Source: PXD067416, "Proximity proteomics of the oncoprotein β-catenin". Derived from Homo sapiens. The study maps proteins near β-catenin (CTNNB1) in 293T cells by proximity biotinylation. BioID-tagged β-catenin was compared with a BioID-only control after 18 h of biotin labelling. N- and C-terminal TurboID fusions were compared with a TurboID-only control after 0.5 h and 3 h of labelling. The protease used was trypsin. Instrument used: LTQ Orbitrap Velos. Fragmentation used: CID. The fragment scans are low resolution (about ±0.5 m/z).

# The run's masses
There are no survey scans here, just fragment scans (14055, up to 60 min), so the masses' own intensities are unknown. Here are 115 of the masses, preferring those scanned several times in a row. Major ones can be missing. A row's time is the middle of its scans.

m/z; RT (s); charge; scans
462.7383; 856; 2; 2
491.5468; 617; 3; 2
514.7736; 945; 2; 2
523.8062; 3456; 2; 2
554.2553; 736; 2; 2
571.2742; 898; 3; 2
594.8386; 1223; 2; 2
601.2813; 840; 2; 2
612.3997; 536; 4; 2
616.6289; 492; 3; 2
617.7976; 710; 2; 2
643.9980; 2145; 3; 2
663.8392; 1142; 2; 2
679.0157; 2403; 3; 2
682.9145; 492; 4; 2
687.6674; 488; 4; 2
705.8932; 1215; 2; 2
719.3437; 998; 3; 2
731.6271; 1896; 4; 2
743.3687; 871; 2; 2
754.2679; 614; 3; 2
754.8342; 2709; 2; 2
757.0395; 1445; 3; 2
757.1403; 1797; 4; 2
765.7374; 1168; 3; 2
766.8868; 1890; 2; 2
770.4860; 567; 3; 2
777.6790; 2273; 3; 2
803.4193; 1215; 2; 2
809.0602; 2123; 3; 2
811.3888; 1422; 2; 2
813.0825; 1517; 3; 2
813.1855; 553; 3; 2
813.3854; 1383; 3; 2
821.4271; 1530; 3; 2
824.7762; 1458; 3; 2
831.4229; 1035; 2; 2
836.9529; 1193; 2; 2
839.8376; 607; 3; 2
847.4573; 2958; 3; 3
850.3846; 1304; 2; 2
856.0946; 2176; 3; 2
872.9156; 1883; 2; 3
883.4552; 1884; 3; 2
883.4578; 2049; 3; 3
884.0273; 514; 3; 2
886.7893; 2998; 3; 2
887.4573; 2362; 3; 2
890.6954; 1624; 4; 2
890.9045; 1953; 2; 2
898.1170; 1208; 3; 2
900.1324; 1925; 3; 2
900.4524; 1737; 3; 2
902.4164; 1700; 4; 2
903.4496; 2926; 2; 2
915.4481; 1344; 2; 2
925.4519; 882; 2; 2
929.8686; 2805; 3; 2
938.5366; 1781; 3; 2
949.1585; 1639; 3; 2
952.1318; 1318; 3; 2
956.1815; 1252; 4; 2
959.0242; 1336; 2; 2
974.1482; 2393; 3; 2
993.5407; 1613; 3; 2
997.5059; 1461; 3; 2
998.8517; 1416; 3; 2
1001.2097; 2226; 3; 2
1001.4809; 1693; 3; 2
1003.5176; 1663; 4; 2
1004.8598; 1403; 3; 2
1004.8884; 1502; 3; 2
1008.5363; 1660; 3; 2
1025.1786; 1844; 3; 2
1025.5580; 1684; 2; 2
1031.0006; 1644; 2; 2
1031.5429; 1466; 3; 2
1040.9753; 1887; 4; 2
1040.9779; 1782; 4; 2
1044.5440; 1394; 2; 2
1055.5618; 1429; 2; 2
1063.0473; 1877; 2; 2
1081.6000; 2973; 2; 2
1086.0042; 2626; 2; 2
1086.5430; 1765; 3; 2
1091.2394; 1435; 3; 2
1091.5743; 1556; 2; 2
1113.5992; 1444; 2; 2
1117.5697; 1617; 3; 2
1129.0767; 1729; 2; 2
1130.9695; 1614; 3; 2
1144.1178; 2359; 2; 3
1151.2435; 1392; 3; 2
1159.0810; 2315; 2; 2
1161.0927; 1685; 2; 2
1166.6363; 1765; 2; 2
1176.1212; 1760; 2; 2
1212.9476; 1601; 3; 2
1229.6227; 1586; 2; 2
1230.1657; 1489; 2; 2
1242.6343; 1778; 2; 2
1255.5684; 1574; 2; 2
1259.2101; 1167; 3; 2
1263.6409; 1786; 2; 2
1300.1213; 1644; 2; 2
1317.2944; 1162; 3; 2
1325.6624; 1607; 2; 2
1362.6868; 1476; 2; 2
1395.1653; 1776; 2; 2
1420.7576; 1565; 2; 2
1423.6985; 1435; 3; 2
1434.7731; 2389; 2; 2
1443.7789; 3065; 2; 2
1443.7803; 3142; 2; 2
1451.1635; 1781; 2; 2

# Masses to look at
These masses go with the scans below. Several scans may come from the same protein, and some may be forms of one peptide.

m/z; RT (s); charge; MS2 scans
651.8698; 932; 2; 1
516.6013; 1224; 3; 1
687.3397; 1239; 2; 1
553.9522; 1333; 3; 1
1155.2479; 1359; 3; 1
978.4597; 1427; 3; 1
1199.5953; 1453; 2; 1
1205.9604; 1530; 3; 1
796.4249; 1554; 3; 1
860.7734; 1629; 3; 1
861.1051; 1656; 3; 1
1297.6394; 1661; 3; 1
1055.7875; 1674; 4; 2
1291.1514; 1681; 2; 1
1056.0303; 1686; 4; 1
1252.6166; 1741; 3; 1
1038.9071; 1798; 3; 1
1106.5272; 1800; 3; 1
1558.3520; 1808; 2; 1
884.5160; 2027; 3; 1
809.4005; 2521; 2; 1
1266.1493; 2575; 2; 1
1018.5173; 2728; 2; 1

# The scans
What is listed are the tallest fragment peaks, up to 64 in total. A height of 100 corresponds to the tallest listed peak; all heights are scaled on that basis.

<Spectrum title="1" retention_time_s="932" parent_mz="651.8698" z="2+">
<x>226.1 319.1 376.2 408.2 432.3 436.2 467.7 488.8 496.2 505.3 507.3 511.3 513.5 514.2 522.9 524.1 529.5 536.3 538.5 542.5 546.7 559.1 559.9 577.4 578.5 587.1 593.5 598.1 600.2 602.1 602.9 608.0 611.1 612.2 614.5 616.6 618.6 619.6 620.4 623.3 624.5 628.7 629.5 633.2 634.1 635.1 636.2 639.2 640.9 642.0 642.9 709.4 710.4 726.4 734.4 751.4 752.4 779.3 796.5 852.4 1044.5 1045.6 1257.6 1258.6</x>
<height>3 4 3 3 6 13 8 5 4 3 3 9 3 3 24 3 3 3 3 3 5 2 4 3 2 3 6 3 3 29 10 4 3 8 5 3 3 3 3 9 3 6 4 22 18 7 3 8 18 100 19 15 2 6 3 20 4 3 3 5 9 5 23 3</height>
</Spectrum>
Top hit: no reliable match

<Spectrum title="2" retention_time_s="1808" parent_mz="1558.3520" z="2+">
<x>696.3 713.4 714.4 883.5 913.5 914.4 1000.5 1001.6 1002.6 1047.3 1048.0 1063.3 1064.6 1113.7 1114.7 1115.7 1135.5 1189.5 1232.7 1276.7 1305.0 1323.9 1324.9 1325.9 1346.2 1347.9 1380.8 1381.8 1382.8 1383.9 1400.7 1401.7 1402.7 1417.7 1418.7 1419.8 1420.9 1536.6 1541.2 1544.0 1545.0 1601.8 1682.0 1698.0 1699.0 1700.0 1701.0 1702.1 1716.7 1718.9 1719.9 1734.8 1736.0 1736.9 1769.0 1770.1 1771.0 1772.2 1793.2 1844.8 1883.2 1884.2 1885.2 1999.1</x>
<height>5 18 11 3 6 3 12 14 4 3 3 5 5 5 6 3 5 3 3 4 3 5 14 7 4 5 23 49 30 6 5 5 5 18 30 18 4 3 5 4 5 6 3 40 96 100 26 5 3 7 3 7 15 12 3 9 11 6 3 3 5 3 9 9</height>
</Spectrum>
Top hit: LVAAPLFELYDN(+0.98)APGYGPIISSLPQLLSR
Estimated probability: 70%
Alternative assignments: LVAAPLFELYDNAPGYGPIISSLPQ(+0.98)LLSR (5%); none of these (25%)
These differ only in where the modification sits.
Matched peaks, assuming the first: 696.3 (y6-NH3); 713.4 (y6); 913.5 (y8); 914.4 (y8 isotope); 1000.5 (y9); 1113.7 (y10); 1232.7 (b11); 1380.8 (y13); 1400.7 (b13-H2O); 1418.7 (b13); 1419.8 (b13 isotope); 1544.0 (y14); 1698.0 (y16); 1718.9 (b16-NH3); 1719.9 (b16-NH3 isotope); 1736.0 (b16); 1736.9 (b16 isotope); 1769.0 (y17); 1999.1 (y19)

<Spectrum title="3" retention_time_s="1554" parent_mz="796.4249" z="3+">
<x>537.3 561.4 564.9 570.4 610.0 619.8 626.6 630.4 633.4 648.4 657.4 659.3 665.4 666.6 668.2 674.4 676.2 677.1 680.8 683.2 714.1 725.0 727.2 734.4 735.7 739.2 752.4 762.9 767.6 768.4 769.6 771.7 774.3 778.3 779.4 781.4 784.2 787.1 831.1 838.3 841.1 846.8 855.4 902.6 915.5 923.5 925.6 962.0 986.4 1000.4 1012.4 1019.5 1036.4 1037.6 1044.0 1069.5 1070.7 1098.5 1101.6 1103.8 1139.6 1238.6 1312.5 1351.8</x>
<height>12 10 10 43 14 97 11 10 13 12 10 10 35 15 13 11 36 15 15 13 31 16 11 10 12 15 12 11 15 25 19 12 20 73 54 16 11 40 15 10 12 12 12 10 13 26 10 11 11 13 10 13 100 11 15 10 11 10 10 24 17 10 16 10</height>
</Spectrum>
Top hit: unassigned

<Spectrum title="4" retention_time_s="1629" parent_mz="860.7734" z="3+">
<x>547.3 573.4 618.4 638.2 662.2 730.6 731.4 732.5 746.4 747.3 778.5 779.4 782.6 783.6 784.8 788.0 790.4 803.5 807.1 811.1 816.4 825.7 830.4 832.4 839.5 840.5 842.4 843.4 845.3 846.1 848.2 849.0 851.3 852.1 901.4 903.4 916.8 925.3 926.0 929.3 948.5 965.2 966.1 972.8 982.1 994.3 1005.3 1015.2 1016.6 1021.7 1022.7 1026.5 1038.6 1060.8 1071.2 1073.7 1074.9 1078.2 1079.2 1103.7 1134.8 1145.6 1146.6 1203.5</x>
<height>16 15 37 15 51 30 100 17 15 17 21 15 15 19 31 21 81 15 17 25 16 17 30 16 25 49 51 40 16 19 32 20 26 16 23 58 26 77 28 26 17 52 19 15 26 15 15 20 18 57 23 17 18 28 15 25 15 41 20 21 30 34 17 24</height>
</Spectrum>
Top hit: NDFQLIGIQDGYLSLLQDSGEVR
Estimated probability: 99%
Matched peaks: 547.3 (y5); 618.4 (b5); 662.2 (y6); 731.4 (b6); 732.5 (b6 isotope); 790.4 (y7); 839.5 (b15++); 840.5 (y15++); 901.4 (b8); 903.4 (y8); 925.3 (y17++); 982.1 (y18++); 1016.6 (y9); 1038.6 (y19++); 1103.7 (y10); 1203.5 (b22++)

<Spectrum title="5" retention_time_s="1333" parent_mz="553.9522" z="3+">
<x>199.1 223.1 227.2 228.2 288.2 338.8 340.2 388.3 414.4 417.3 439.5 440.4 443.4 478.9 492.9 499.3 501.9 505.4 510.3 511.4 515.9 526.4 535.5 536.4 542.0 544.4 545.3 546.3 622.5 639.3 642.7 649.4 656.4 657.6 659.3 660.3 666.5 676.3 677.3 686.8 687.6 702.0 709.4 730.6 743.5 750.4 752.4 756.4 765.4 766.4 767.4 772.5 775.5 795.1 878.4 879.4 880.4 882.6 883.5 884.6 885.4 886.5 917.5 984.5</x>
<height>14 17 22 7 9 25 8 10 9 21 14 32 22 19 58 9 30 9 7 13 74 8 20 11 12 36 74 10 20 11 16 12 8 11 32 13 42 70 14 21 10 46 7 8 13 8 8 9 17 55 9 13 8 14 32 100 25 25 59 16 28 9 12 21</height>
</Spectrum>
Top hit: AGEAGKLEEVMQELR
Estimated probability: 99%
Matched peaks: 288.2 (y2); 338.8 (y5++); 388.3 (y6++); 417.3 (y3); 443.4 (b9++); 492.9 (b10++); 545.3 (y4); 546.3 (y4 isotope); 622.5 (b12++); 659.3 (y5-NH3); 660.3 (y5-NH3 isotope); 666.5 (y11++); 676.3 (y5); 677.3 (y5 isotope); 686.8 (b13++); 702.0 (y12++); 743.5 (b14++); 756.4 (b8); 766.4 (y13++); 775.5 (y6); 795.1 (y14++); 885.4 (b9); 886.5 (b9 isotope); 984.5 (b10)

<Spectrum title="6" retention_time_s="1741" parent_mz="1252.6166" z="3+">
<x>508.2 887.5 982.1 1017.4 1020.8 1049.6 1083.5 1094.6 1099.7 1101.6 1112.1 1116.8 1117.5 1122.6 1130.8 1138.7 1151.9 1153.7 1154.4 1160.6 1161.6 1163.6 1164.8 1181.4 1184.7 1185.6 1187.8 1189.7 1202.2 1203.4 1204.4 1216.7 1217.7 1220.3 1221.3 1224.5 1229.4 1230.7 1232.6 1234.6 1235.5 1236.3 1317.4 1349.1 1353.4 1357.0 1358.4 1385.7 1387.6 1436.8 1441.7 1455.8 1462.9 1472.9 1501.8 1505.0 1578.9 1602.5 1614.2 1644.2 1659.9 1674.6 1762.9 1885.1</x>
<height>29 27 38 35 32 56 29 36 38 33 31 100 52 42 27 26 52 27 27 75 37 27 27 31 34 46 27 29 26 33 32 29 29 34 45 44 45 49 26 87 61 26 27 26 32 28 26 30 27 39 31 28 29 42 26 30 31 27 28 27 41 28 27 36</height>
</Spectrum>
Top hit: EVAETSMHNLLETDIEQVSQLSALVDAQLDYHR with an M+1 precursor
Estimated probability: 65%
Alternative assignments: EVAETSMHNLLETDIEQ(+0.98)VSQLSALVDAQLDYHR (5%); EVAETSMHNLLETDIEQVSQ(+0.98)LSALVDAQLDYHR (5%); none of these (25%)
Matched peaks, assuming the first: 1017.4 (y8); 1020.8 (b18++); 1116.8 (y9); 1184.7 (b21++); 1229.4 (y10); 1387.6 (y12); 1455.8 (b13); 1462.9 (b27++)

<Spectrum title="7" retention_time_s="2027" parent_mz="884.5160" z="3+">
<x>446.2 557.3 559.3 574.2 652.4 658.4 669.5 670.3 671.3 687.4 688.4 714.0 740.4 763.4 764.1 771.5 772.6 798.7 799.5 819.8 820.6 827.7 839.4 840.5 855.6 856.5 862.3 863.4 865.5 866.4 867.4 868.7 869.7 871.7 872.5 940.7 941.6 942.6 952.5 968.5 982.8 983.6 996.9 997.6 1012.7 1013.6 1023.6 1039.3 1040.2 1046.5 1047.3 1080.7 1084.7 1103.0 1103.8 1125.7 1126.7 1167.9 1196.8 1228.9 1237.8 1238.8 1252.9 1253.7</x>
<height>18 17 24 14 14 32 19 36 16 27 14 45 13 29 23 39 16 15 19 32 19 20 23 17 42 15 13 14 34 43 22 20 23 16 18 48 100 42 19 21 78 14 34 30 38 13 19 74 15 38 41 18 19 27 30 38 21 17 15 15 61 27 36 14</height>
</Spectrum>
Top hit: unassigned

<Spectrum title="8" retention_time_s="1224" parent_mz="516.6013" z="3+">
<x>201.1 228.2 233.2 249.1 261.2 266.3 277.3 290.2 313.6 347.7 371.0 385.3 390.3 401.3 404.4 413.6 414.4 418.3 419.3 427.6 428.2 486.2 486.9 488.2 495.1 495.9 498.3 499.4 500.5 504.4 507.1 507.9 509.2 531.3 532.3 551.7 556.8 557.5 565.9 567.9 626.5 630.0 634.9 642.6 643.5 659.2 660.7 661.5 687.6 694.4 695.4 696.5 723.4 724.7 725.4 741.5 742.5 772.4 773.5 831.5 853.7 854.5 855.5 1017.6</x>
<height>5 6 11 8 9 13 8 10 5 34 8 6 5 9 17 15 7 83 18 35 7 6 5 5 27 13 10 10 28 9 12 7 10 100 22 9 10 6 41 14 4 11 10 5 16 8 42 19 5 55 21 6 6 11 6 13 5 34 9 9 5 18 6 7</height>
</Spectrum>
Top hit: RASMTMTTHLRSR
Estimated probability: 95%
Matched peaks: 228.2 (b2); 266.3 (y4++); 385.3 (y6++); 390.3 (b7++); 401.3 (y3-NH3); 418.3 (y3); 419.3 (y3 isotope); 428.2 (b4-H2O); 509.2 (b9++); 531.3 (y4); 532.3 (y4 isotope); 551.7 (y9++); 556.8 (b10-H2O++); 565.9 (b10++); 634.9 (b11-H2O++); 660.7 (y11++); 1017.6 (b9)

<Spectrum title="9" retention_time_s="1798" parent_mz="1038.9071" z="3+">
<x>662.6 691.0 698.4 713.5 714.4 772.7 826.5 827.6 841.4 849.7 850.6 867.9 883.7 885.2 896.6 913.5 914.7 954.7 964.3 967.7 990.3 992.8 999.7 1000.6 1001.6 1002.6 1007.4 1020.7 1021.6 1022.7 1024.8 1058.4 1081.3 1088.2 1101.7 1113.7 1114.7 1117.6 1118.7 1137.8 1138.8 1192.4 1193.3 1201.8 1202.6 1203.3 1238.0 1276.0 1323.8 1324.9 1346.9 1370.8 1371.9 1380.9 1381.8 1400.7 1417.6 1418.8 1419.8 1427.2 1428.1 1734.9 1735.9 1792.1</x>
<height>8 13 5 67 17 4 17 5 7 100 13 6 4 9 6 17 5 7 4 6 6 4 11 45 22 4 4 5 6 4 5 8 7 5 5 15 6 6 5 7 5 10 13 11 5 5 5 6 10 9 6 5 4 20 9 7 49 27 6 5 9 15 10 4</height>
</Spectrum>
Top hit: LVAAPLFELYDNAPGYGPIISSLPQLLSR
Estimated probability: 99%
Matched peaks: 662.6 (y12++); 691.0 (y13++); 713.5 (y6); 714.4 (y6 isotope); 772.7 (y14++); 826.5 (y7); 827.6 (y7 isotope); 841.4 (b8); 849.7 (y16++); 867.9 (b16++); 885.2 (y17++); 913.5 (y8); 914.7 (y8 isotope); 954.7 (b9); 999.7 (y19++); 1000.6 (y9); 1058.4 (b20++); 1081.3 (y20++); 1101.7 (b21++); 1113.7 (y10); 1114.7 (y10 isotope); 1117.6 (b10); 1118.7 (b10 isotope); 1137.8 (y21++); 1201.8 (b23++); 1323.8 (y12); 1324.9 (y12 isotope); 1346.9 (b12); 1370.8 (b26++); 1380.9 (y13); 1381.8 (y13 isotope); 1400.7 (b13-NH3); 1417.6 (b13); 1418.8 (b13 isotope); 1427.2 (b27++); 1734.9 (b16); 1735.9 (b16 isotope)

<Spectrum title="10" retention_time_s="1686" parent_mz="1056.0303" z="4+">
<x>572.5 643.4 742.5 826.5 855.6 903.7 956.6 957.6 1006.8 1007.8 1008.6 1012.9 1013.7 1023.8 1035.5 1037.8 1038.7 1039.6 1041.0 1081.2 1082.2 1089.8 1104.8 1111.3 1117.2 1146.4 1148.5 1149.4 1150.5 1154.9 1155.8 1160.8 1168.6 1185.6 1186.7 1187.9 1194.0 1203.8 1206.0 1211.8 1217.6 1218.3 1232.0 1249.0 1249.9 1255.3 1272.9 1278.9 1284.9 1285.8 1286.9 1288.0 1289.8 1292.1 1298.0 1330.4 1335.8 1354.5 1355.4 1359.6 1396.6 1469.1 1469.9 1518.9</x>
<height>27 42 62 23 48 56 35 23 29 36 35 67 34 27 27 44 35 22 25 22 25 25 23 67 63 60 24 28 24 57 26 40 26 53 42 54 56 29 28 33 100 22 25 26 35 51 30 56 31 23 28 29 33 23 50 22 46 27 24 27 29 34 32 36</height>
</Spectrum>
Top hit: AIQAYGMKPHDIFEANDLFEN(+0.98)GNMTQVQTTLVALAGLAK
Estimated probability: 40%
Alternative assignments: AIQAYGMKPHDIFEAN(+0.98)DLFENGNMTQVQTTLVALAGLAK (25%); AIQ(+0.98)AYGMKPHDIFEANDLFENGNMTQVQTTLVALAGLAK (15%); none of these (20%)
These differ only in where the modification sits.
Matched peaks, assuming the first: 572.5 (y6); 643.4 (y7); 742.5 (y8); 855.6 (y9); 903.7 (b24+++); 956.6 (y10); 957.6 (y10 isotope); 1012.9 (b27+++); 1146.4 (b20++); 1160.8 (y22++); 1168.6 (y12-NH3); 1203.8 (b21++); 1218.3 (y23++); 1232.0 (b22++); 1278.9 (b35+++); 1284.9 (y13); 1285.8 (y13 isotope); 1354.5 (b24++); 1396.6 (b25-NH3++ or b25-H2O++); 1469.1 (b26++); 1518.9 (b27++)

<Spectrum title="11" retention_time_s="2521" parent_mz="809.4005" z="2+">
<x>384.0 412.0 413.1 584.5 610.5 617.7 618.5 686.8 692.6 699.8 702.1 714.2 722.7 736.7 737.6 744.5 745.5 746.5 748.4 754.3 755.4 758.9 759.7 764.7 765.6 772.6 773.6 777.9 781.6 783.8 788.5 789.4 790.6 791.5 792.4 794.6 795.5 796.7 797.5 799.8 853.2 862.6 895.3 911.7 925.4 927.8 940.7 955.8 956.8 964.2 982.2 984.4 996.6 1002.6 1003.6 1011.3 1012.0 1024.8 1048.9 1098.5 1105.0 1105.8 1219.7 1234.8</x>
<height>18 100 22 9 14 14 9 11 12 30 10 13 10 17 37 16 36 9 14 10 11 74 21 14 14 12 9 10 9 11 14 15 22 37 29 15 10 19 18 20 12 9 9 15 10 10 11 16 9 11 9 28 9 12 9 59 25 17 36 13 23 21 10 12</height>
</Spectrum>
Top hit: ASLLQAIEECQQER
Estimated probability: 70%
Alternative assignments: none of these (30%)
Matched peaks: 584.5 (b6); 617.7 (y10++); 955.8 (b9); 956.8 (b9 isotope)

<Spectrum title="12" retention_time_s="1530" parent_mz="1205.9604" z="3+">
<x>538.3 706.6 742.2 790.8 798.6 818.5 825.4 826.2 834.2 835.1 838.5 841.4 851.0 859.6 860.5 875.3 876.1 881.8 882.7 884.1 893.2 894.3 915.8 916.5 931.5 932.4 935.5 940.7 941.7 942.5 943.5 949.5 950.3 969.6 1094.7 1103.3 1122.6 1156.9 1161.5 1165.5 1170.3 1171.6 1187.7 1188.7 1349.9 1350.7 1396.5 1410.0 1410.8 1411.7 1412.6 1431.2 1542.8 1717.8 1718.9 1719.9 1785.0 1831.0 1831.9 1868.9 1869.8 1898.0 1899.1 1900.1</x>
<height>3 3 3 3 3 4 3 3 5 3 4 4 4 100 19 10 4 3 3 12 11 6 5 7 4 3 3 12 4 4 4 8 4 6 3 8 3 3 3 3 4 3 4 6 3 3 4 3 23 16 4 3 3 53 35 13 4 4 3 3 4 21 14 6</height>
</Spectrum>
Top hit: MPIEIEQKPAQFATTVLPPIPANSFQLESDFR with an M+1 precursor
Estimated probability: 85%
Alternative assignments: none of these (15%)
Matched peaks: 841.4 (b7); 859.6 (y15++); 884.1 (b16-H2O++); 893.2 (b16++); 940.7 (b17-H2O++); 949.5 (b17++); 969.6 (b8); 1103.3 (b20++); 1410.8 (y12); 1411.7 (y12 isotope); 1717.8 (y15); 1718.9 (y15 isotope); 1785.0 (b16); 1831.0 (y16); 1831.9 (y16 isotope); 1898.0 (b17); 1899.1 (b17 isotope)

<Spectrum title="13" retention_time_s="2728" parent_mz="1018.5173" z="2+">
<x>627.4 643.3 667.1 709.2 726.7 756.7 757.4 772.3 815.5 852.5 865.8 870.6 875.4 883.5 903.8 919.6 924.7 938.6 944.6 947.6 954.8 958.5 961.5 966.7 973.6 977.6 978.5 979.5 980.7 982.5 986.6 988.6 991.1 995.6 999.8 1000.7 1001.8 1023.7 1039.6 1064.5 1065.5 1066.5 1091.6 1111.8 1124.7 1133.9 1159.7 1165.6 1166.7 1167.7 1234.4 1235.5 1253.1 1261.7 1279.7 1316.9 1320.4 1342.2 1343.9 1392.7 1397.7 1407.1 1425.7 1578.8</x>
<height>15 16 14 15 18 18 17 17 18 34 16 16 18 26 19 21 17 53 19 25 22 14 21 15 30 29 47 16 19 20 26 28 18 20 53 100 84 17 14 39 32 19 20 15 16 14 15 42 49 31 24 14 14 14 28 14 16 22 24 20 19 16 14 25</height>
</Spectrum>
Top hit: LAFSALGGGECGESLAELRR
Estimated probability: 65%
Alternative assignments: none of these (35%)
Matched peaks: 627.4 (y5-NH3); 973.6 (y8); 1261.7 (b14-H2O); 1279.7 (b14); 1392.7 (b15)

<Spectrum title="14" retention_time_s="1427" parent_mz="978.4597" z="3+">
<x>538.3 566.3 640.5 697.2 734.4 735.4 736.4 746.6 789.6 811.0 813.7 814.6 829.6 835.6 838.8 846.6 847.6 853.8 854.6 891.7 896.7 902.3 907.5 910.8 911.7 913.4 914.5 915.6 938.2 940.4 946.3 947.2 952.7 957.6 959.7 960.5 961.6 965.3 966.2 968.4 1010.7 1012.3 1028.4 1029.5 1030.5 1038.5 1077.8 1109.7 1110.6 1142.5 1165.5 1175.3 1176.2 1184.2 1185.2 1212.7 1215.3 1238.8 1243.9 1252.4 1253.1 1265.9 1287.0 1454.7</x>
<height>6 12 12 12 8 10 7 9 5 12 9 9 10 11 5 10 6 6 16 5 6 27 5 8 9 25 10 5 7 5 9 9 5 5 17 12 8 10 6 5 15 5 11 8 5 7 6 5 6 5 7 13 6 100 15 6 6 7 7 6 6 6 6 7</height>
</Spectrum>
Top hit: LDSLHPDLIYNVSWNHNGSLFCSACK
Estimated probability: 90%
Matched peaks: 566.3 (b5); 965.3 (y17++); 1038.5 (b18++); 1184.2 (y21++); 1253.1 (y22++)

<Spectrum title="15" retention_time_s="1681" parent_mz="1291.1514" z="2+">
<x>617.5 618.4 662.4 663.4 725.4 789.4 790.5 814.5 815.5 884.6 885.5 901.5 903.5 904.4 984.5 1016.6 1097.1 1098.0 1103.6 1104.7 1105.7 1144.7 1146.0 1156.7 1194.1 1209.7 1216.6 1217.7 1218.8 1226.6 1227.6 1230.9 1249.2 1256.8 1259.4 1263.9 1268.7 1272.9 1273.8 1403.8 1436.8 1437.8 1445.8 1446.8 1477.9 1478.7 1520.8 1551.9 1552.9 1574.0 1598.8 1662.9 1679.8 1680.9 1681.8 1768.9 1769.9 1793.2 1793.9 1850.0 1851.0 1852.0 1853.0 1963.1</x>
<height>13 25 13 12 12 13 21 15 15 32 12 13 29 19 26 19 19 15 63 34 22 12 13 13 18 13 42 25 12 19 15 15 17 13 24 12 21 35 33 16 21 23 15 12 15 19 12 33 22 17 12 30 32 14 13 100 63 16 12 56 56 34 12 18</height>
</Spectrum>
Top hit: NDFQLIGIQDGYLSLLQDSGEVR with an M+1 precursor
Estimated probability: 85%
Alternative assignments: none of these (15%)
Matched peaks: 618.4 (b5); 662.4 (y6); 790.5 (y7); 901.5 (b8); 903.5 (y8); 904.4 (y8 isotope); 1016.6 (y9); 1103.6 (y10); 1104.7 (y10 isotope); 1144.7 (b10); 1216.6 (y11); 1217.7 (y11 isotope); 1436.8 (y13); 1437.8 (y13 isotope); 1477.9 (b13); 1551.9 (y14); 1552.9 (y14 isotope); 1679.8 (y15); 1680.9 (y15 isotope); 1850.0 (y17); 1851.0 (y17 isotope); 1963.1 (y18)

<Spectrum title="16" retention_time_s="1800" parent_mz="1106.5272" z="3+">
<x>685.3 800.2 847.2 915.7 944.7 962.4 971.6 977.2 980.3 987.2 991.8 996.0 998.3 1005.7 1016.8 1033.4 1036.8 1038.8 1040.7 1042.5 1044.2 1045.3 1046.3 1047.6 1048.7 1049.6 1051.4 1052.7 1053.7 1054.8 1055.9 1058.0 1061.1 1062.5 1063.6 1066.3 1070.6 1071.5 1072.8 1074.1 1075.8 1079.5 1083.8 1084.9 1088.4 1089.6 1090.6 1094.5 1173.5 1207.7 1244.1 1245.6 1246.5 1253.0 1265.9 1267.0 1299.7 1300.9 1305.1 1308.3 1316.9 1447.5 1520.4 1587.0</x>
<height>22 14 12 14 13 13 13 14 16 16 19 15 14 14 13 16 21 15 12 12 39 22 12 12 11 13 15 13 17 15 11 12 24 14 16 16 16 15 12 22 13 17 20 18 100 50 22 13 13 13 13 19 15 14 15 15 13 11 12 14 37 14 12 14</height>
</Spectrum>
Top hit: unassigned

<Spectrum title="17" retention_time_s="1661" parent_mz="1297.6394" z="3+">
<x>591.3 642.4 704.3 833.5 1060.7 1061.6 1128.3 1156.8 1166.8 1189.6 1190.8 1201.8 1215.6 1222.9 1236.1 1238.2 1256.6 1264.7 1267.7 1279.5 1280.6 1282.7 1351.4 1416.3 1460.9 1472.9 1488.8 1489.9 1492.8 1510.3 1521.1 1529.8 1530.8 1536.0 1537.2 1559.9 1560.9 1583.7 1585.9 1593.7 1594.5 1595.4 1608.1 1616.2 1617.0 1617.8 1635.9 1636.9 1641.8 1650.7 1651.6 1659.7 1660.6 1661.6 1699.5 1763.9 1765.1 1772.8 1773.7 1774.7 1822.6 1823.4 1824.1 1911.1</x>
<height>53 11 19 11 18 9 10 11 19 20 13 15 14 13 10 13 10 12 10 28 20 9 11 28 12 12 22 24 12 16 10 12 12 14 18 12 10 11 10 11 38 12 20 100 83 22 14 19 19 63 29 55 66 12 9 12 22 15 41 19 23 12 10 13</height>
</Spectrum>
Top hit: VFVGGLSPDTSEEQ(+0.98)IKEYFGAFGEIENIELPMDTK
Estimated probability: 35%
Alternative assignments: VFVGGLSPDTSEEQIKEYFGAFGEIEN(+0.98)IELPMDTK (30%); none of these (35%)
These differ only in where the modification sits.
Matched peaks, assuming the first: 591.3 (y5); 642.4 (b7-H2O); 704.3 (y6); 833.5 (y7); 1060.7 (y9 or b11); 1189.6 (y10 or b12); 1222.9 (y21++); 1264.7 (y34+++); 1416.3 (y24++ or b26++); 1488.8 (y13); 1489.9 (y13 isotope); 1510.3 (y26++); 1529.8 (b28++); 1594.5 (b29++); 1616.2 (y28++); 1635.9 (y14); 1641.8 (b30-H2O++); 1650.7 (b30++); 1659.7 (y29++); 1699.5 (b31++); 1763.9 (y16); 1765.1 (b32++); 1773.7 (y32++); 1822.6 (b33++)

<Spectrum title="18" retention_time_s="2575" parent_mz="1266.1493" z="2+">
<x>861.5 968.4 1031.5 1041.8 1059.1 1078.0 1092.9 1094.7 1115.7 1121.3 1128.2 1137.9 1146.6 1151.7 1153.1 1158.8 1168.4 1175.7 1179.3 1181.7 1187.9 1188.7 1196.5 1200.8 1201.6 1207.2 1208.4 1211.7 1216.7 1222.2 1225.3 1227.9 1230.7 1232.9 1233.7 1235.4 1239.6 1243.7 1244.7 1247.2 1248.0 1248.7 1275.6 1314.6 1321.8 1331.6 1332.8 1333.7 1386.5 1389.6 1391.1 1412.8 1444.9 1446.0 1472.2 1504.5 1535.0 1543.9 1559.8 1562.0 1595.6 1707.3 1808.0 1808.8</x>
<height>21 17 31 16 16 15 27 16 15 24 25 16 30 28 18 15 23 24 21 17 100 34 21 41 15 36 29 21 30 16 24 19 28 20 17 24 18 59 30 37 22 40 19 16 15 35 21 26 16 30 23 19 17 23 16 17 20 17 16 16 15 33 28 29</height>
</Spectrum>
Top hit: GVPQ(+0.98)IEVTFDIDANGILNVTATDK
Estimated probability: 30%
Alternative assignments: GVPQIEVTFDIDANGILNVTATDK with an M+1 precursor (25%); GVPQIEVTFDIDAN(+0.98)GILNVTATDK (10%); none of these (35%)
Matched peaks, assuming the first: 861.5 (y8); 1031.5 (y10); 1200.8 (b11); 1216.7 (y12); 1331.6 (y13); 1332.8 (y13 isotope); 1444.9 (y14); 1559.8 (y15); 1808.0 (y17); 1808.8 (y17 isotope)

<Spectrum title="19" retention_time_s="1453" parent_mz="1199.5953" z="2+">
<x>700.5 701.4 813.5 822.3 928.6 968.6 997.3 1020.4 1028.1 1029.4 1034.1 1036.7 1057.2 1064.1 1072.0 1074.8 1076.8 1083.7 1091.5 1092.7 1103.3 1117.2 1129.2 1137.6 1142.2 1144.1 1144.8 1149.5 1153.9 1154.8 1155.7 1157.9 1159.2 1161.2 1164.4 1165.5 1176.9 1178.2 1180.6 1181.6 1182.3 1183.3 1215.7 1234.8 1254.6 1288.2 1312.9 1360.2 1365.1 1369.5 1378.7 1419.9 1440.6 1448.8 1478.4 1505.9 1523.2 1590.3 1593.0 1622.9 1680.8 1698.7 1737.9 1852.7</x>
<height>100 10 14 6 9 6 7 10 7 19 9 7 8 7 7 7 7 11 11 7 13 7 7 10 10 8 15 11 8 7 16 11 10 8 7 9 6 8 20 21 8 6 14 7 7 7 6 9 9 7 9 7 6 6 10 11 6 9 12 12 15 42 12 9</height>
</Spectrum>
Top hit: AYVVDLDDEYADTDIPTTLIR
Estimated probability: 99%
Matched peaks: 700.5 (y6); 701.4 (y6 isotope); 813.5 (y7); 928.6 (y8); 1020.4 (b9); 1029.4 (y9); 1144.8 (y10); 1164.4 (y20++); 1165.5 (b10-H2O); 1215.7 (y11); 1254.6 (b11); 1369.5 (b12); 1378.7 (y12); 1622.9 (y14); 1680.8 (b15-H2O); 1698.7 (b15); 1737.9 (y15)

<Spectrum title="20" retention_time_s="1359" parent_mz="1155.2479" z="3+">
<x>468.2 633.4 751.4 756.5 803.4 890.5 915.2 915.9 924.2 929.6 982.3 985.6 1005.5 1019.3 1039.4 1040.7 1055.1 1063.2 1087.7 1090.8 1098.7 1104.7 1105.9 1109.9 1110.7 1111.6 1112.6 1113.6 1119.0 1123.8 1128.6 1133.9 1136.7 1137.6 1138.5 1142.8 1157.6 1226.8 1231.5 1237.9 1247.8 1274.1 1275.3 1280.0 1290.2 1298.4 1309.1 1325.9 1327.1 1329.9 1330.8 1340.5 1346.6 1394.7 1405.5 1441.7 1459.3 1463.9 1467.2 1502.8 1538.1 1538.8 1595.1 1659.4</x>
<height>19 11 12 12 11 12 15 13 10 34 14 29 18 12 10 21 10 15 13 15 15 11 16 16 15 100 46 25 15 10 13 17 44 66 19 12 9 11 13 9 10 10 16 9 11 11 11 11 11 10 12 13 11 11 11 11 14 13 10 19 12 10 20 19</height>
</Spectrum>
Top hit: QLQEQHYQQYMQQLYQVQLAQQQAALQK with an M+1 precursor
Estimated probability: 90%
Matched peaks: 803.4 (b12++); 924.2 (b14++); 929.6 (y16++); 985.6 (y9); 1005.5 (b15++); 1098.7 (y10); 1119.0 (b17++); 1226.8 (y11); 1275.3 (b20++); 1325.9 (y12); 1346.6 (b10); 1467.2 (b23++); 1502.8 (b24++); 1538.1 (b25++ or y25-H2O++); 1595.1 (b26++)

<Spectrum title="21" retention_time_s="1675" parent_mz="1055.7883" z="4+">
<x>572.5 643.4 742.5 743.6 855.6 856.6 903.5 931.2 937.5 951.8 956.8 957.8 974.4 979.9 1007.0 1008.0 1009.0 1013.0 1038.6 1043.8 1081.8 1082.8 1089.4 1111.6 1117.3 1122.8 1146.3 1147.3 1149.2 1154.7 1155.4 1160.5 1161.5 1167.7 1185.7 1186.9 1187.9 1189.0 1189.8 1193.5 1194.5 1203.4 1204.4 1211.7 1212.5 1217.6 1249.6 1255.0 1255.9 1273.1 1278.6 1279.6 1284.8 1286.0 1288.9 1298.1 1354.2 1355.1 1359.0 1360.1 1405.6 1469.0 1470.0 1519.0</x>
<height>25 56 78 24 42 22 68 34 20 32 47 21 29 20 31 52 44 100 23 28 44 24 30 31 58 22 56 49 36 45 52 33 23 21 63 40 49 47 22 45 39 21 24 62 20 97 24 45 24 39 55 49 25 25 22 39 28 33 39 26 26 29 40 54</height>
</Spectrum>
Top hit: AIQAYGMKPHDIFEANDLFENGNMTQVQTTLVALAGLAK
Estimated probability: 99%
Matched peaks: 572.5 (y6); 643.4 (y7); 742.5 (y8); 743.6 (y8 isotope); 855.6 (y9); 856.6 (y9 isotope); 956.8 (y10); 957.8 (y10 isotope); 1081.8 (b19++); 1122.8 (b30+++); 1146.3 (b20++); 1160.5 (y22++ or b31+++); 1167.7 (y12-H2O); 1185.7 (y12); 1203.4 (b21++); 1255.0 (b34+++); 1278.6 (b35+++); 1284.8 (y13); 1288.9 (b23++); 1354.2 (b24++); 1359.0 (b38+++); 1469.0 (b26++)

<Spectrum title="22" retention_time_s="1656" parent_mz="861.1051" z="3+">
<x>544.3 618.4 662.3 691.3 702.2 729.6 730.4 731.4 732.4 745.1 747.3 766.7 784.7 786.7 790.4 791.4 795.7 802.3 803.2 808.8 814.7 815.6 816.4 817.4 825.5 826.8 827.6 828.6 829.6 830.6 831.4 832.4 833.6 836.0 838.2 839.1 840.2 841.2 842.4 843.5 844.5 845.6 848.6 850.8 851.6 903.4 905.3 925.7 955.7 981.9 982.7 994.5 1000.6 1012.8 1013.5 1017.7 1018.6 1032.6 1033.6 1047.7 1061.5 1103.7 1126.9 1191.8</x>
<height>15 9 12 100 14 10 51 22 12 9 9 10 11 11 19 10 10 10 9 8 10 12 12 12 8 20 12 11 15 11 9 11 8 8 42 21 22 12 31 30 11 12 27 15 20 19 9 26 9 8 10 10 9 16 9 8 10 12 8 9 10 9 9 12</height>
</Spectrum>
Top hit: NDFQLIGIQDGYLSLLQDSGEVR with an M+1 precursor
Estimated probability: 75%
Alternative assignments: none of these (25%)
Matched peaks: 618.4 (b5); 662.3 (y6); 730.4 (b13-H2O++); 790.4 (y7); 791.4 (y7 isotope); 903.4 (y8); 925.7 (y17++); 981.9 (y18++); 1017.7 (b18++); 1103.7 (y10)

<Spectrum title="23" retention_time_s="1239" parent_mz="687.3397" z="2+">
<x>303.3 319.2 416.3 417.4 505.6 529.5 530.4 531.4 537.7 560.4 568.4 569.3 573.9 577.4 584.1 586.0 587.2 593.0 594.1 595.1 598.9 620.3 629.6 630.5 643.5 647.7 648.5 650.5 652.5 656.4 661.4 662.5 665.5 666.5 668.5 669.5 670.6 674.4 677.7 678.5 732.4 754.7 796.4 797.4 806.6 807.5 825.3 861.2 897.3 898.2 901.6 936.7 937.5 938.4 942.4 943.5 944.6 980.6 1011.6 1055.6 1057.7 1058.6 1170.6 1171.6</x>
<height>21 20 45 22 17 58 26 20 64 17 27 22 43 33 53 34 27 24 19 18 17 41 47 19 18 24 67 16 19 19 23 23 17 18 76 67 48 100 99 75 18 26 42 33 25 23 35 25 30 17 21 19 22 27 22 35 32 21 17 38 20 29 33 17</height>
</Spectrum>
Top hit: DSINFLDHIN(+0.98)GK
Estimated probability: 90%
Matched peaks: 319.2 (y3); 560.4 (b5-NH3); 569.3 (y5); 586.0 (b10++); 797.4 (y7); 942.4 (b8); 1055.6 (b9); 1058.6 (y9); 1170.6 (b10); 1171.6 (y10)

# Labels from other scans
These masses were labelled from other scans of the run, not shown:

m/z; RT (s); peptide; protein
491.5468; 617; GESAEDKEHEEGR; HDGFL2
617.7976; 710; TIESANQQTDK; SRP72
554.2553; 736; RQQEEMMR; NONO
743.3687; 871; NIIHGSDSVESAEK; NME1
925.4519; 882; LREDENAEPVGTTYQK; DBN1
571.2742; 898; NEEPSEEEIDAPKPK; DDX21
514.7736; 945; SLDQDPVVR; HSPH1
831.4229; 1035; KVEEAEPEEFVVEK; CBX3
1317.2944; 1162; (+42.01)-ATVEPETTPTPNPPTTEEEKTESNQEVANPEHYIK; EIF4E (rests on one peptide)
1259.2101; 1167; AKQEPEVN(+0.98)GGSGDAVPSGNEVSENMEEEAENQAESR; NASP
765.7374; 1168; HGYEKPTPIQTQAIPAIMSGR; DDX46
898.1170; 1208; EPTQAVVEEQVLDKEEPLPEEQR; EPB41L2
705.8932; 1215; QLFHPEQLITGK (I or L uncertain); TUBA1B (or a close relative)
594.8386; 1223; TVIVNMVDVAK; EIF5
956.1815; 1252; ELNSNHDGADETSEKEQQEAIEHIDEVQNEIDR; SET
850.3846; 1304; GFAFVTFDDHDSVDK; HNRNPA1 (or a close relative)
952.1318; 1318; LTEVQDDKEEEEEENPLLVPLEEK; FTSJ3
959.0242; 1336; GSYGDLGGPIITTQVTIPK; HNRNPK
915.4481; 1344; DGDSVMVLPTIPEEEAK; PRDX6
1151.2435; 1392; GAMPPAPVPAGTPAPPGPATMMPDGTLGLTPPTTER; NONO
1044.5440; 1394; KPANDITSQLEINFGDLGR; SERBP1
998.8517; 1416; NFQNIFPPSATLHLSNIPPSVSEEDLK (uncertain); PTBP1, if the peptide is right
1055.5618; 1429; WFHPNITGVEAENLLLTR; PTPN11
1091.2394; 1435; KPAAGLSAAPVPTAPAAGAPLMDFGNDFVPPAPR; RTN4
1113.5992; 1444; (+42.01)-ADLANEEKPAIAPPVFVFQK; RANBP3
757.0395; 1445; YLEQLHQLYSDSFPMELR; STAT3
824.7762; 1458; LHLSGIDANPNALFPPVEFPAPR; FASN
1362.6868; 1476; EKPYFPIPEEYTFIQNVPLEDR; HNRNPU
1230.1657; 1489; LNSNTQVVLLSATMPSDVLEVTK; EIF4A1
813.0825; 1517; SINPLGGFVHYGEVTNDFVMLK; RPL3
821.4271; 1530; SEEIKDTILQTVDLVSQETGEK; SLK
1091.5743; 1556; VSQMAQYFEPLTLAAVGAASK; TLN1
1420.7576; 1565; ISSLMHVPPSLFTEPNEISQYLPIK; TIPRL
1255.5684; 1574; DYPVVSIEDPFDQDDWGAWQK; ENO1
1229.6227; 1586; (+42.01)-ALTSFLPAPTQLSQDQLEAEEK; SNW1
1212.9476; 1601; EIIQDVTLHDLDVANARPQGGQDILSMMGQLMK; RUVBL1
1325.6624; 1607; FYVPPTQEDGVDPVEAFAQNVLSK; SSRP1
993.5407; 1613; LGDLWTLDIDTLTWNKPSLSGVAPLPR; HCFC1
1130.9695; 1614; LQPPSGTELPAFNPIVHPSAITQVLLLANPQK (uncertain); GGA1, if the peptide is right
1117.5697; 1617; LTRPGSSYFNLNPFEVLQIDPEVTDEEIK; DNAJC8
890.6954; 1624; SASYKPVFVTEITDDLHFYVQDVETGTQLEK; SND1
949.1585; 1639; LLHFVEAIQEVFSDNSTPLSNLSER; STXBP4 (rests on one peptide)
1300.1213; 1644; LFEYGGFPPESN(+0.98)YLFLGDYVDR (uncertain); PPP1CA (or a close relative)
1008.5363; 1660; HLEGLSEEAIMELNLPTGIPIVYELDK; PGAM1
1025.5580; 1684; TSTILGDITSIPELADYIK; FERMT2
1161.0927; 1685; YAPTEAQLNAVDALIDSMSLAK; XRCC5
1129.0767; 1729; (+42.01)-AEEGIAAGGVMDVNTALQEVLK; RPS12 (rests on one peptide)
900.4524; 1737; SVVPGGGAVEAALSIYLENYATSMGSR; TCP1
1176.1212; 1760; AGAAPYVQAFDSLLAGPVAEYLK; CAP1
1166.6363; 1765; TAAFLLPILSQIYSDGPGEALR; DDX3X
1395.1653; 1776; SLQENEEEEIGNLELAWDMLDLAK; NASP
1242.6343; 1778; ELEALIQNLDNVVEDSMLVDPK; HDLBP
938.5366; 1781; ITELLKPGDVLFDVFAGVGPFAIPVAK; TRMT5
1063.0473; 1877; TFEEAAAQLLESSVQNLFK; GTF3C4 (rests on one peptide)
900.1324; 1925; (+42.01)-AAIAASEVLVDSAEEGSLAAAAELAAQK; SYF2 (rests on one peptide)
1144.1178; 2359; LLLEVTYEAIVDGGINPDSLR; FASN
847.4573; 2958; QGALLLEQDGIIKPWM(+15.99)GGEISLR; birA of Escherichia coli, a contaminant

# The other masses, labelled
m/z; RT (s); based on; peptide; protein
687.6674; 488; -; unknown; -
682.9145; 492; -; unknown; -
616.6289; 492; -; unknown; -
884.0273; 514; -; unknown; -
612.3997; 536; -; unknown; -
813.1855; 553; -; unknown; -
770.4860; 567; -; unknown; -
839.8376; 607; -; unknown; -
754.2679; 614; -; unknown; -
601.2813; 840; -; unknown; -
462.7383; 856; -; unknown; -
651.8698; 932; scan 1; unknown; -
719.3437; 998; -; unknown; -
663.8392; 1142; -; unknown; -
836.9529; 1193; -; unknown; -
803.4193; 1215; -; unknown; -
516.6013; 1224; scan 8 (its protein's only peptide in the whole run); RASMTMTTHLRSR; RBM10 (rests on one peptide)
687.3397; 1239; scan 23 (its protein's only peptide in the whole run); DSINFLDHIN(+0.98)GK; ZMAT2 (rests on one peptide)
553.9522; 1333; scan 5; AGEAGKLEEVMQELR; CORO1B
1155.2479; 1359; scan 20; QLQEQHYQQYMQQLYQVQLAQQQAALQK with an M+1 precursor; ACBD3
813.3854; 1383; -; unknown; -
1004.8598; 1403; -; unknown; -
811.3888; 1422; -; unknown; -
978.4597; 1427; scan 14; LDSLHPDLIYNVSWNHNGSLFCSACK; CORO1B
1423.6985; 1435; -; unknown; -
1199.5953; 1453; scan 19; AYVVDLDDEYADTDIPTTLIR; IK
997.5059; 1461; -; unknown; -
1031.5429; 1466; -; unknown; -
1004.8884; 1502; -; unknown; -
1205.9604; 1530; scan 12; MPIEIEQKPAQFATTVLPPIPANSFQLESDFR with an M+1 precursor; RPAP3
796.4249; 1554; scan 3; unknown; -
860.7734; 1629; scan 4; NDFQLIGIQDGYLSLLQDSGEVR; EIF5A
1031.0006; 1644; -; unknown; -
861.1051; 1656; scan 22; NDFQLIGIQDGYLSLLQDSGEVR with an M+1 precursor (uncertain); EIF5A, if the peptide is right
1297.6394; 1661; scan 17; VFVGGLSPDTSEEQ(+0.98)IKEYFGAFGEIENIELPMDTK (only a guess); HNRNPDL, if the peptide is right
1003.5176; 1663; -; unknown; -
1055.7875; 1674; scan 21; AIQAYGMKPHDIFEANDLFENGNMTQVQTTLVALAGLAK; CNN3
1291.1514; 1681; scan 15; NDFQLIGIQDGYLSLLQDSGEVR with an M+1 precursor; EIF5A
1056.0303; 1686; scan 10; AIQAYGMKPHDIFEANDLFEN(+0.98)GNMTQVQTTLVALAGLAK (only a guess); CNN3, if the peptide is right
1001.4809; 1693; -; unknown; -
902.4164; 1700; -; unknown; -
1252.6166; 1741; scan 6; EVAETSMHNLLETDIEQVSQLSALVDAQLDYHR with an M+1 precursor (uncertain); SH3GL1, if the peptide is right
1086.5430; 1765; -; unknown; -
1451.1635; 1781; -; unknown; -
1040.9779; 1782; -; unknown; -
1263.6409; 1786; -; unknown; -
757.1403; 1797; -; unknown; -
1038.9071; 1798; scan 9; LVAAPLFELYDNAPGYGPIISSLPQLLSR; NUDT21
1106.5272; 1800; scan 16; unknown; -
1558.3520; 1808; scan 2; LVAAPLFELYDN(+0.98)APGYGPIISSLPQLLSR (uncertain); NUDT21, if the peptide is right
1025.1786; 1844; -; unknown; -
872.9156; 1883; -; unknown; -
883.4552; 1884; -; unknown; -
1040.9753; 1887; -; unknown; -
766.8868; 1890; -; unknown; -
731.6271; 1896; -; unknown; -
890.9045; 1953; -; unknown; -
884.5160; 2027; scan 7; unknown; -
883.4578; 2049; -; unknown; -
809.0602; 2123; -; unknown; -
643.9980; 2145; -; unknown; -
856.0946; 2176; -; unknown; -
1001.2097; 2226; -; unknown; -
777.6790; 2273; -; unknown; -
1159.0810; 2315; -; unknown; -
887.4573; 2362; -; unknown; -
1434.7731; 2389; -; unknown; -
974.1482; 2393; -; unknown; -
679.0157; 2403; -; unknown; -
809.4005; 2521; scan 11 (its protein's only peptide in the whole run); ASLLQAIEECQQER (uncertain); TRIM46, if the peptide is right (rests on one peptide)
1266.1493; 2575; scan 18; GVPQ(+0.98)IEVTFDIDANGILNVTATDK (only a guess); HSPA1A (or a close relative), if the peptide is right
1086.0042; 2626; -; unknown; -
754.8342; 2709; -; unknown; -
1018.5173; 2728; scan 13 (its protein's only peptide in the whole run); LAFSALGGGECGESLAELRR (uncertain); MTCL2, if the peptide is right (rests on one peptide)
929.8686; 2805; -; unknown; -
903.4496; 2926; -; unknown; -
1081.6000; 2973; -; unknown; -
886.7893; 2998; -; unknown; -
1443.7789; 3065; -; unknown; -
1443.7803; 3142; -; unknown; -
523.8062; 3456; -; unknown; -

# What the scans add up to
- Scans 5 and 14: 2 peptides of Coronin-1B (CORO1B, Q9BR76). These scans cover residues 171-196 and 447-461 of its 489 residues.